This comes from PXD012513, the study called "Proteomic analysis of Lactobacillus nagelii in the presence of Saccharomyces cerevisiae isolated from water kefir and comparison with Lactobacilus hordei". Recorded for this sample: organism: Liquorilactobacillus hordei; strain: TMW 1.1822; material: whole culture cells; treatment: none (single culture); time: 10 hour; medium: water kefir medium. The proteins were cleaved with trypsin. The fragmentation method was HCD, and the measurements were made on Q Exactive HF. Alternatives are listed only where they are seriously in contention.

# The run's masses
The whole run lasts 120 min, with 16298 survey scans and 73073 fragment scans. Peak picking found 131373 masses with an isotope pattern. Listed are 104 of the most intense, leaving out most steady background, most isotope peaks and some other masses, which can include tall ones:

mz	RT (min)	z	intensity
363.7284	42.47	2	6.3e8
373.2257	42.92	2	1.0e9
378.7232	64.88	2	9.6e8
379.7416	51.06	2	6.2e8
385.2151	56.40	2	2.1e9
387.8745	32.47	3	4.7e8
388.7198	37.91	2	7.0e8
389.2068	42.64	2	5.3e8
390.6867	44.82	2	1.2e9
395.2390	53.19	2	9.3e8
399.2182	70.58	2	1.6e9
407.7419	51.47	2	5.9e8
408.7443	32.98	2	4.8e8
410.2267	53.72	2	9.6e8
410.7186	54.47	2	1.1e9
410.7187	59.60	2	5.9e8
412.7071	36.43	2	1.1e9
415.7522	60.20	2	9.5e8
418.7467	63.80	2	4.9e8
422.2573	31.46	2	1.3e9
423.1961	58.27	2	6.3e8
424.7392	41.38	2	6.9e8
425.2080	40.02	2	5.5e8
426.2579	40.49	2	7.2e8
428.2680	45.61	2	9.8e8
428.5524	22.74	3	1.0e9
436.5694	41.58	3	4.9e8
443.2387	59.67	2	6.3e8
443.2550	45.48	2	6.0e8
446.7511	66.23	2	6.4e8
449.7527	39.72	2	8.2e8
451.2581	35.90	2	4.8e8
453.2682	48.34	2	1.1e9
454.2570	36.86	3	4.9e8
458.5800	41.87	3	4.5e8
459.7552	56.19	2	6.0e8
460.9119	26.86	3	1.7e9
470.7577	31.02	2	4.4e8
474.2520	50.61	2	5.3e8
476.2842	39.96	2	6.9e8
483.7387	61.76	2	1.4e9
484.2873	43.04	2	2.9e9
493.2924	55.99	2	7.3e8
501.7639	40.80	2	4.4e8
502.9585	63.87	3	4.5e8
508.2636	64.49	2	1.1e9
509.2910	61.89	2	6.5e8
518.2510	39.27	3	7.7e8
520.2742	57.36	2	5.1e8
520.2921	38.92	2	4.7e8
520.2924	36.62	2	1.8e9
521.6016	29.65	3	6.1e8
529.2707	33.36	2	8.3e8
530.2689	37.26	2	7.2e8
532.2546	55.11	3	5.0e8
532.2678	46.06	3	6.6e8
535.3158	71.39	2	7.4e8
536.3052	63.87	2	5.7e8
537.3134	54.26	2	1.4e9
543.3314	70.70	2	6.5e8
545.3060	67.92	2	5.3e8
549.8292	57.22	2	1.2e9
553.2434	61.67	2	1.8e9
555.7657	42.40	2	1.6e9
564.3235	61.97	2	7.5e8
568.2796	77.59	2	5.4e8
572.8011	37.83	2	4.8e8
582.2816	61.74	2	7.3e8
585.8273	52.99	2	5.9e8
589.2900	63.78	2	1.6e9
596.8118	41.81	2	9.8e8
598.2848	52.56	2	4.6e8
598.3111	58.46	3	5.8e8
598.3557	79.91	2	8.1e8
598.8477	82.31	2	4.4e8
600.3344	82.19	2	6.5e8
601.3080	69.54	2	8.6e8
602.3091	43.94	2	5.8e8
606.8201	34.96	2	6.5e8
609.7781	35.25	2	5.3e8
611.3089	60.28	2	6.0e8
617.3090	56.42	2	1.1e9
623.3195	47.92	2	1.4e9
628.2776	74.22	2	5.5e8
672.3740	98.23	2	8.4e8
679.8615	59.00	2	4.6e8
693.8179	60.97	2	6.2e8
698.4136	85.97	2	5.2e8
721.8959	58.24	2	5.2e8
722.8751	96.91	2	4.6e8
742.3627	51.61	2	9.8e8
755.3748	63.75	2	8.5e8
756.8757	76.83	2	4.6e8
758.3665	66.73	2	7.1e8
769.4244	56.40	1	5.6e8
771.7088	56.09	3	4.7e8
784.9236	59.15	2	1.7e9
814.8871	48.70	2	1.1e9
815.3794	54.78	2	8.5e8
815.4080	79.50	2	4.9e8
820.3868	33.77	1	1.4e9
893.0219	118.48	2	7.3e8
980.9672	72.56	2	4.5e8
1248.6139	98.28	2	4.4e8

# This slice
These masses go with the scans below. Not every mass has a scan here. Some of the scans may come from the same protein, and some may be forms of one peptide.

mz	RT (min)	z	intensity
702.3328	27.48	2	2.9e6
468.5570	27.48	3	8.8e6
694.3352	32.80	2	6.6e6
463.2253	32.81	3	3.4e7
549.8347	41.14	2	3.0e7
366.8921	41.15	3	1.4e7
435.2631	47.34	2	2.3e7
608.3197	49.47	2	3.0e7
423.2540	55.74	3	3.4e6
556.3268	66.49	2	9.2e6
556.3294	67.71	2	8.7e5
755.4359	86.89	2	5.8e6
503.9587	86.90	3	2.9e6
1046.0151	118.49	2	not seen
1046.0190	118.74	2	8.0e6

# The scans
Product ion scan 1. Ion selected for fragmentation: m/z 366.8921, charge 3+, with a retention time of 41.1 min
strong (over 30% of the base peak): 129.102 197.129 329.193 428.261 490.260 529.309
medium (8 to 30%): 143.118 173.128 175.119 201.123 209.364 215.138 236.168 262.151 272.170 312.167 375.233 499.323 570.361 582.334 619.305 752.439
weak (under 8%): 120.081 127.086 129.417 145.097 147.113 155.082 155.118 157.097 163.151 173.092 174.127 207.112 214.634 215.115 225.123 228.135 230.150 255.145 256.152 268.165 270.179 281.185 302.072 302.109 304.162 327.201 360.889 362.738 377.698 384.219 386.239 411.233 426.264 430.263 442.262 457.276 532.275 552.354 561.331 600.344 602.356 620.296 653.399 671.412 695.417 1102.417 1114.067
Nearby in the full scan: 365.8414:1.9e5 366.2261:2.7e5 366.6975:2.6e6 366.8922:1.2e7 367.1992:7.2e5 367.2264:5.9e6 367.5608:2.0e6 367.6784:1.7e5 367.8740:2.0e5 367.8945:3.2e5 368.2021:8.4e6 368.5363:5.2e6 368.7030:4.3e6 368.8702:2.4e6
Ion assignments: 175.119 y1, 272.170 y2, 329.193 y3, 428.261 y4, 214.634 y4^2, 529.309 y5, 600.344 y6, 230.150 b2, 386.239 b4, 499.323 b5, 570.361 b6, 671.412 b7, 255.145 y2-NH3, 312.167 y3-NH3, 411.233 y4-NH3, 256.152 y5-H2O^2, 582.334 y6-H2O, 695.417 y7-H2O, 752.439 y8-H2O, 552.354 b6-H2O, 653.399 b7-H2O, 327.201 b7-H2O^2, 360.889 precursor-H2O^3, 127.086 internal GP-CO, 129.102 internal VG-CO, 145.097 internal AT-CO, 155.082 internal GP, 157.097 internal VG, 173.092 internal AT, 173.128 internal TV-CO, 201.123 internal TV, 270.179 internal VGI
Peptide candidates:
- TKVGIATVGPR [almost certain]

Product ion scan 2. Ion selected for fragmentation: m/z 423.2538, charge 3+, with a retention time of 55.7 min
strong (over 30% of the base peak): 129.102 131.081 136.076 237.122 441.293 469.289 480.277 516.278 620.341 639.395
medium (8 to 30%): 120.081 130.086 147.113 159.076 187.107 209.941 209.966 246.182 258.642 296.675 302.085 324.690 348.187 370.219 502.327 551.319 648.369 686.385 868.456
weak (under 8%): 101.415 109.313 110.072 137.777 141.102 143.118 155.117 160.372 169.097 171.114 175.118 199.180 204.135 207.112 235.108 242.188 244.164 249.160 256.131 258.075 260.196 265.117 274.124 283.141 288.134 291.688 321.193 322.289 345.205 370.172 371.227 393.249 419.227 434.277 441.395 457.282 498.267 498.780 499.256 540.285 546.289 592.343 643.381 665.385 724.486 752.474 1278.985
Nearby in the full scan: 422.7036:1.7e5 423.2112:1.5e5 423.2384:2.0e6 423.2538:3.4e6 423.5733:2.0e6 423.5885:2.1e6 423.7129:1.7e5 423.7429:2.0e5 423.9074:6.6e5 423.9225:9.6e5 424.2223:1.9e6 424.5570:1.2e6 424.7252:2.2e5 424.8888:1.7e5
Ion assignments: 147.113 y1, 348.187 y3, 419.227 y4, 516.278 y5, 258.642 y5^2, 686.385 y7, 370.219 b3, 469.289 b4, 291.688 b5^2, 639.395 b6, 752.474 b7, 129.102 y1-H2O, 130.086 y1-NH3, 498.267 y5-H2O, 499.256 y5-NH3, 120.081 b2-NH3^2, 441.293 a4, 724.486 a7, 283.141 internal PAN, 370.172 internal PANS
Peptide candidates:
- RVNVLGLPANSK [almost certain]
Likely co-fragmented peptide: SAIKGYPASFVK, charge 3, m/z 423.24; its peaks: 159.076 b2, 246.182 y2, 393.249 y3, 551.319 y5, 620.341 b6, 648.369 y6, 868.456 y8

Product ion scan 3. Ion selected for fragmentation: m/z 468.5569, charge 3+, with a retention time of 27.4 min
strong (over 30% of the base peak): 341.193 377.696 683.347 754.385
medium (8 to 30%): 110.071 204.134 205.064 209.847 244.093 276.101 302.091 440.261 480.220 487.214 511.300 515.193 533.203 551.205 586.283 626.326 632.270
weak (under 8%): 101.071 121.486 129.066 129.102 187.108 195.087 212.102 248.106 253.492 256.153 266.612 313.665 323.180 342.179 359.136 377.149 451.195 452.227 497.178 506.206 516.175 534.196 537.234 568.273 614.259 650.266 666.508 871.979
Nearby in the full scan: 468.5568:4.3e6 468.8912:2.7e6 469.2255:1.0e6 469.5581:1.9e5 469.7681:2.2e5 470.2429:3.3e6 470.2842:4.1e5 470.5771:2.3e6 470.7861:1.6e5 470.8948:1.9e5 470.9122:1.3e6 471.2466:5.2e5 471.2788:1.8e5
Ion assignments: 204.134 y2, 341.193 y3, 440.261 y4, 511.300 y5, 256.153 y5^2, 626.326 y6, 313.665 y6^2, 683.347 y7, 342.179 y7^2, 754.385 y8, 377.696 y8^2, 205.064 b2, 276.101 b3, 377.149 b4, 129.102 y1-H2O, 187.108 y2-NH3, 323.180 y3-H2O, 212.102 b3-CH4SO, 359.136 b4-H2O, 487.214 b6-CH4SO, 533.203 b6-H2O, 586.283 b7-CH4SO, 632.270 b7-H2O, 248.106 a3, 101.071 internal GA-CO, 129.066 internal GA, 195.087 internal HG, 244.093 internal AGD, 110.071 H immonium
Peptide candidates:
- M[+15.9949]GATSSVAGDAVHGK [almost certain]

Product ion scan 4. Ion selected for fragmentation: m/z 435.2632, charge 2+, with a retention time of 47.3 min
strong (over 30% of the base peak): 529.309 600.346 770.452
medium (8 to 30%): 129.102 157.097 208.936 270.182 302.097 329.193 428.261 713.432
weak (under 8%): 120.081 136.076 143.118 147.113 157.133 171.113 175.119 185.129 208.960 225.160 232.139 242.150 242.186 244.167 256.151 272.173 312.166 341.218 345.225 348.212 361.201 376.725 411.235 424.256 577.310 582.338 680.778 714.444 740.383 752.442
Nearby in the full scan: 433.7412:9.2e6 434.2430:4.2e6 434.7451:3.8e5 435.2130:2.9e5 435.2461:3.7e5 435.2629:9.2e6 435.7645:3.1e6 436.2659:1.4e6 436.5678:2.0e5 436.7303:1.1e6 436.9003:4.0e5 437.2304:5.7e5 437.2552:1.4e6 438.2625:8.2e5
Relative to scan 1, this peptide measures about 229.14 Da lighter. Shared peaks include that scan's y1, y2, y3, y4, y5 and y6. Moved by the same mass: scan 1's b4 to 157.097 (b2 here), b5 to 270.182 (b3 here), b6 to 341.218 (b4 here).
Ion assignments: 175.119 y1, 272.173 y2, 329.193 y3, 428.261 y4, 529.309 y5, 600.346 y6, 713.432 y7, 770.452 y8, 157.097 b2, 270.182 b3, 341.218 b4, 312.166 y3-NH3, 411.235 y4-NH3, 256.151 y5-H2O^2, 582.338 y6-H2O, 348.212 y7-H2O^2, 752.442 y8-H2O, 376.725 y8-H2O^2, 424.256 b5-H2O, 129.102 a2, 242.186 a3, 143.118 internal GI-CO, 157.133 internal IA-CO, 171.113 internal GI, 185.129 internal IA, 242.150 internal GIA
Peptide candidates:
- VGIATVGPR [almost certain]

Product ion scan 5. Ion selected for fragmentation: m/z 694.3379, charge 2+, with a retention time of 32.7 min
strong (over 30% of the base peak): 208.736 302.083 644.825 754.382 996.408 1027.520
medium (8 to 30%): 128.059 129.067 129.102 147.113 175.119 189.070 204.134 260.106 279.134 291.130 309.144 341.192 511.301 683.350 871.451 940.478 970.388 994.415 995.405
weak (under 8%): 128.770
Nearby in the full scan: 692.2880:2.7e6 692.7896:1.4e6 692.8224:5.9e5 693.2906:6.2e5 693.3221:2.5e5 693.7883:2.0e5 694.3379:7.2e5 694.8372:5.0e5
Relative to scan 3, the neutral mass is about 15.99 Da lighter. The peaks in common include that scan's y2, y3, y5, y7 and y8. Shifted by that mass: that scan's b2 to 189.070, b3 to 260.106.
Ion assignments: 147.113 y1, 204.134 y2, 341.192 y3, 511.301 y5, 683.350 y7, 754.382 y8, 940.478 y10, 1027.520 y11, 189.070 b2, 260.106 b3, 129.102 y1-H2O
Peptide candidates:
- MGATSSVAGDAVHGK [almost certain]

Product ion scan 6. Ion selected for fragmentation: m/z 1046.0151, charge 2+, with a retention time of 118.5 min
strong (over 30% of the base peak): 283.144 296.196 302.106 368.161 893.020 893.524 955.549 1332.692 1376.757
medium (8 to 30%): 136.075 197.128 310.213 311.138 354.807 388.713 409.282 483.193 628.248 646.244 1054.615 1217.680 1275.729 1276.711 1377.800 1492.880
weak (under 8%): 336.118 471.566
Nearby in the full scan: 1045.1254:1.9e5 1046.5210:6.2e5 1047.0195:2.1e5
Ion assignments: 955.549 y8, 1054.615 y9, 1217.680 y10, 1332.692 y11, 311.138 b2, 368.161 b3, 646.244 b5, 628.248 b5-H2O, 283.144 a2, 197.128 internal VP, 310.213 internal VPL, 336.118 internal GYD, 136.075 Y immonium
Peptide candidates:
- YFGYDIDYVPLEQLVEK [highly likely]

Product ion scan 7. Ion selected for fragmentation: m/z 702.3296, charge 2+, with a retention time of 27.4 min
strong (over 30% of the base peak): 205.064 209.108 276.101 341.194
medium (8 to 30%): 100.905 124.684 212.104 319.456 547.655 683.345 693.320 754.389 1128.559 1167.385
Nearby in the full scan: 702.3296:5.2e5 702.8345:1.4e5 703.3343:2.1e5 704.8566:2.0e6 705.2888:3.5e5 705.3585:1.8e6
The same neutral mass as scan 3, at another charge and at about the same time. Recurring here: scan 3's b2, b3, y3, y7 and y8.
Ion assignments: 341.194 y3, 683.345 y7, 754.389 y8, 1128.559 y12, 205.064 b2, 276.101 b3, 212.104 b3-CH4SO, 693.320 precursor-H2O^2
Peptide candidates:
- M[+15.9949]GATSSVAGDAVHGK [highly likely]

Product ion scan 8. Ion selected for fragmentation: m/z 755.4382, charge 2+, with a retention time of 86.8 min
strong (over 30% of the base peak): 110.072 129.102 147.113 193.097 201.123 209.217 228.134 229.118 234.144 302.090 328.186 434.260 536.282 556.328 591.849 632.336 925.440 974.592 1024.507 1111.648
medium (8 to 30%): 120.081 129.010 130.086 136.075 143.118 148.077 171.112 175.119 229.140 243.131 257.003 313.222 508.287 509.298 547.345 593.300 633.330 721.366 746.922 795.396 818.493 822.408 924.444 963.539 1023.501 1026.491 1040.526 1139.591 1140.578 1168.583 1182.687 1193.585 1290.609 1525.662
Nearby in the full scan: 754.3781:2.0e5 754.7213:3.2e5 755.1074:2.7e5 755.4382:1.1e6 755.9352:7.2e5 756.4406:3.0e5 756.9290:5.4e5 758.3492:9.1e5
Ion assignments: 147.113 y1, 234.144 y2, 434.260 y4, 547.345 y5, 818.493 y8, 974.592 y10, 1111.648 y11, 556.328 y11^2, 1182.687 y12, 591.849 y12^2, 229.118 b2, 328.186 b3, 536.282 b5, 593.300 b6, 129.102 y1-H2O, 130.086 y1-NH3, 201.123 a2, 508.287 a5, 746.922 precursor-NH3^2, 143.118 internal VA-CO, 171.112 internal VA, 110.072 H immonium
Peptide candidates:
- DLVAHGVTGIISLSK [almost certain]

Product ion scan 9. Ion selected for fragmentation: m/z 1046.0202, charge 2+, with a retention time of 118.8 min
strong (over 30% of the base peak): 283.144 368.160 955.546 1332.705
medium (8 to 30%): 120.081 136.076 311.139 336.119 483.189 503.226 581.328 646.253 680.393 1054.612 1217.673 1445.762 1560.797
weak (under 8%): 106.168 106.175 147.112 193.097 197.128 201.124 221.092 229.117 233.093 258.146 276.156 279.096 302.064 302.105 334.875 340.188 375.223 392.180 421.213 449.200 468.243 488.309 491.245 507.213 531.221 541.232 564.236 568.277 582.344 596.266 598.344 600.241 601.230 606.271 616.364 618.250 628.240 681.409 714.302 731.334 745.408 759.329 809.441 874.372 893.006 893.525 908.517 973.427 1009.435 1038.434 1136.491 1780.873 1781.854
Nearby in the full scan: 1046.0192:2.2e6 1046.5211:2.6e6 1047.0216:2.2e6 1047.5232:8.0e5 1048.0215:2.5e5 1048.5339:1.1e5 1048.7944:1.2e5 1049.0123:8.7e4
Same precursor as scan 6 and at about the same time. Recurring here: scan 6's b2, b3, b5, y8, y9, y10 and y11.
Ion assignments: 147.112 y1, 276.156 y2, 375.223 y3, 488.309 y4, 616.364 y5, 745.408 y6, 955.546 y8, 1054.612 y9, 1217.673 y10, 1332.705 y11, 1445.762 y12, 1560.797 y13, 1780.873 y15, 311.139 b2, 368.160 b3, 531.221 b4, 646.253 b5, 759.329 b6, 874.372 b7, 1136.491 b9, 258.146 y2-H2O, 628.240 b5-H2O, 283.144 a2, 503.226 a4, 618.250 a5, 731.334 a6, 193.097 internal GY-CO, 197.128 internal VP, 201.124 internal DI-CO, 221.092 internal GY, 229.117 internal DI, 279.096 internal YD, 336.119 internal GYD, 340.188 internal PLE, 392.180 internal YDI, 449.200 internal GYDI, 468.243 internal PLEQ, 483.189 internal FGYD, 581.328 internal PLEQL, 680.393 internal PLEQLV, 120.081 F immonium, 136.076 Y immonium
Peptide candidates:
- YFGYDIDYVPLEQLVEK [almost certain]

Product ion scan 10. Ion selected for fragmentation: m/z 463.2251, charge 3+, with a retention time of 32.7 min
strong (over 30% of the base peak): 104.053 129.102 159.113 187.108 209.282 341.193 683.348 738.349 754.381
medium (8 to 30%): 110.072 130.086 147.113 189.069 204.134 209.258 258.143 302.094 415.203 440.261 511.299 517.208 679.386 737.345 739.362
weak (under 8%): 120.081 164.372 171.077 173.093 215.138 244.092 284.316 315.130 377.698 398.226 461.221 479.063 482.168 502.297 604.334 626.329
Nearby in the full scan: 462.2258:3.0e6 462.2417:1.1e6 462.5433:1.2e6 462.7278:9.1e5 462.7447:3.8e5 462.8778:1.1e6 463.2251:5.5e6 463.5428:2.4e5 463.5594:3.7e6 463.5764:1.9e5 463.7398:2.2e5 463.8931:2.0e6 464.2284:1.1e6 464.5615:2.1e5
The same neutral mass as scan 5, at another charge and at about the same time. Shared peaks include scan 5's b2, y1, y2, y3, y5, y7 and y8.
Ion assignments: 147.113 y1, 204.134 y2, 341.193 y3, 440.261 y4, 511.299 y5, 626.329 y6, 683.348 y7, 754.381 y8, 377.698 y8^2, 189.069 b2, 129.102 y1-H2O, 130.086 y1-NH3, 187.108 y2-NH3, 517.208 b6-H2O, 173.093 internal AT, 244.092 internal AGD, 258.143 internal SVA, 315.130 internal AGDA, 104.053 M immonium, 110.072 H immonium
Peptide candidates:
- MGATSSVAGDAVHGK [almost certain]

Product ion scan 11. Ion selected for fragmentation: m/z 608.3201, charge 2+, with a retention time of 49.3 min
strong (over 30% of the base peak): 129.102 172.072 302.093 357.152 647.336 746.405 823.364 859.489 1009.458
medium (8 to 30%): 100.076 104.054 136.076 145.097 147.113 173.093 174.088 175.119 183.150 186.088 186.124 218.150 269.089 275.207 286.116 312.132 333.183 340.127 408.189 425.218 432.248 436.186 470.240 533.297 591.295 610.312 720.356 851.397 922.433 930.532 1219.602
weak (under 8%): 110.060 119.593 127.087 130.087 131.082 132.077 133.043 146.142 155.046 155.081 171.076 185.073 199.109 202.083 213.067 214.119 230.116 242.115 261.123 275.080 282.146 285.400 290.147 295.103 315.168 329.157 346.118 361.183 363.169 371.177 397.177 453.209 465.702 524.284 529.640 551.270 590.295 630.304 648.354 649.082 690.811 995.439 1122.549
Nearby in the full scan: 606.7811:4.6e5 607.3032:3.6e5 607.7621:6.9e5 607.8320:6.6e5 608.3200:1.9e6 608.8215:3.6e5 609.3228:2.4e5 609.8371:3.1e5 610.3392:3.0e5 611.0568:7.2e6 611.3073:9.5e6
Ion assignments: 147.113 y1, 218.150 y2, 432.248 y4, 533.297 y5, 647.336 y6, 746.405 y7, 859.489 y8, 930.532 y9, 172.072 b2, 286.116 b3, 357.152 b4, 470.240 b5, 129.102 y1-H2O, 130.087 y1-NH3, 315.168 y3-H2O, 630.304 y6-NH3, 155.046 b2-NH3, 269.089 b3-NH3, 340.127 b4-NH3, 453.209 b5-NH3, 329.157 a4, 186.088 internal NA, 186.124 internal VN-CO, 214.119 internal VN
Peptide candidates:
- GNNALVNTVDAK [almost certain]

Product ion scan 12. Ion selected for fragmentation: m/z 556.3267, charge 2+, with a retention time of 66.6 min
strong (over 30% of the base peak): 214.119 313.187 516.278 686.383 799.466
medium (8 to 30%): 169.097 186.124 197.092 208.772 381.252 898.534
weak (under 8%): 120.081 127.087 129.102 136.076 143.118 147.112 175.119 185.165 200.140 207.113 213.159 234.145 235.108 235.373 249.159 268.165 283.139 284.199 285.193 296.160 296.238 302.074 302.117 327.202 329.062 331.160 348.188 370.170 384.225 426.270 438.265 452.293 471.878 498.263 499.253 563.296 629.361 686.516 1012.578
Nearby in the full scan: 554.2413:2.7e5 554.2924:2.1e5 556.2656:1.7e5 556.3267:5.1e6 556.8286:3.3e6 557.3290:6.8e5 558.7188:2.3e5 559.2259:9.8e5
Relative to scan 2, this peptide measures about 156.10 Da lighter. Recurring here: that scan's y1, y3, y5 and y7. Shifted by that mass: scan 2's b3 to 214.119 (b2 here), b4 to 313.187 (b3 here).
Ion assignments: 147.112 y1, 234.145 y2, 348.188 y3, 516.278 y5, 629.361 y6, 686.383 y7, 799.466 y8, 898.534 y9, 1012.578 y10, 214.119 b2, 313.187 b3, 426.270 b4, 129.102 y1-H2O, 331.160 y3-NH3, 498.263 y5-H2O, 499.253 y5-NH3, 197.092 b2-NH3, 296.160 b3-NH3, 186.124 a2, 285.193 a3, 169.097 internal PA, 185.165 internal VL-CO, 213.159 internal VL, 268.165 internal GLP, 283.139 internal PAN, 284.199 internal LGL, 327.202 internal NVL, 370.170 internal PANS, 381.252 internal LGLP, 384.225 internal NVLG
Peptide candidates:
- VNVLGLPANSK [almost certain]

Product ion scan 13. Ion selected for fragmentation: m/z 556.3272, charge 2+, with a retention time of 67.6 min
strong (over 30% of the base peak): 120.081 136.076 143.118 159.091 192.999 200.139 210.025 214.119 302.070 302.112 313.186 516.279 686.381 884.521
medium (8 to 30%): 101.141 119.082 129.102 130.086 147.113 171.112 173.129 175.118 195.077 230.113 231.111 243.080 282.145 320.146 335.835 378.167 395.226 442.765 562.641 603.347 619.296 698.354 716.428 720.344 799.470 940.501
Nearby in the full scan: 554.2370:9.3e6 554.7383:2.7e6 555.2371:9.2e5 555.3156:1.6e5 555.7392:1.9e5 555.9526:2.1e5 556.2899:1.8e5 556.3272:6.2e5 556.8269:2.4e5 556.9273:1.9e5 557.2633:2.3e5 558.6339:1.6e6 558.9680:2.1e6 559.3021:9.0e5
The same precursor as scan 12. The peaks in common include that scan's b2, b3, y1, y5, y7 and y8.
Ion assignments: 147.113 y1, 516.279 y5, 686.381 y7, 799.470 y8, 214.119 b2, 313.186 b3, 129.102 y1-H2O, 130.086 y1-NH3
Peptide candidates:
- VNVLGLPANSK [almost certain]

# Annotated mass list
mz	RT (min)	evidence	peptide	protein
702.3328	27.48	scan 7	M[+15.9949]GATSSVAGDAVHGK	DUF917 domain-containing protein (A0A3S6QP33)
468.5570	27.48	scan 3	M[+15.9949]GATSSVAGDAVHGK	DUF917 domain-containing protein (A0A3S6QP33)
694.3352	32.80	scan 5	MGATSSVAGDAVHGK	DUF917 domain-containing protein (A0A3S6QP33)
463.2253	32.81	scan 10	MGATSSVAGDAVHGK	DUF917 domain-containing protein (A0A3S6QP33)
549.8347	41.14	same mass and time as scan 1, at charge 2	TKVGIATVGPR	DUF917 domain-containing protein (A0A3S6QP33)
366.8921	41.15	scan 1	TKVGIATVGPR	DUF917 domain-containing protein (A0A3S6QP33)
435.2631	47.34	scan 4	VGIATVGPR	DUF917 domain-containing protein (A0A3S6QP33)
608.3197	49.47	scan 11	GNNALVNTVDAK	DUF917 domain-containing protein (A0A3S6QP33)
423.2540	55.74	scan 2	RVNVLGLPANSK	DUF917 domain-containing protein (A0A3S6QP33)
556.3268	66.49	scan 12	VNVLGLPANSK	DUF917 domain-containing protein (A0A3S6QP33)
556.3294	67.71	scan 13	VNVLGLPANSK	DUF917 domain-containing protein (A0A3S6QP33)
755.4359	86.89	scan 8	DLVAHGVTGIISLSK	DUF917 domain-containing protein (A0A3S6QP33)
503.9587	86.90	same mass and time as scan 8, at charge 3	DLVAHGVTGIISLSK	DUF917 domain-containing protein (A0A3S6QP33)
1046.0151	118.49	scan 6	YFGYDIDYVPLEQLVEK	DUF917 domain-containing protein (A0A3S6QP33)
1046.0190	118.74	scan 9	YFGYDIDYVPLEQLVEK	DUF917 domain-containing protein (A0A3S6QP33)

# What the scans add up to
- Scans 1, 2, 3, 4, 5, 6, 7, 8, 9, 10, 11, 12 and 13: 8 peptides of DUF917 domain-containing protein (BSQ49_05980, A0A3S6QP33, Liquorilactobacillus hordei). These scans cover residues 157-168, 181-210, 321-332 and 335-362 of its 368 residues.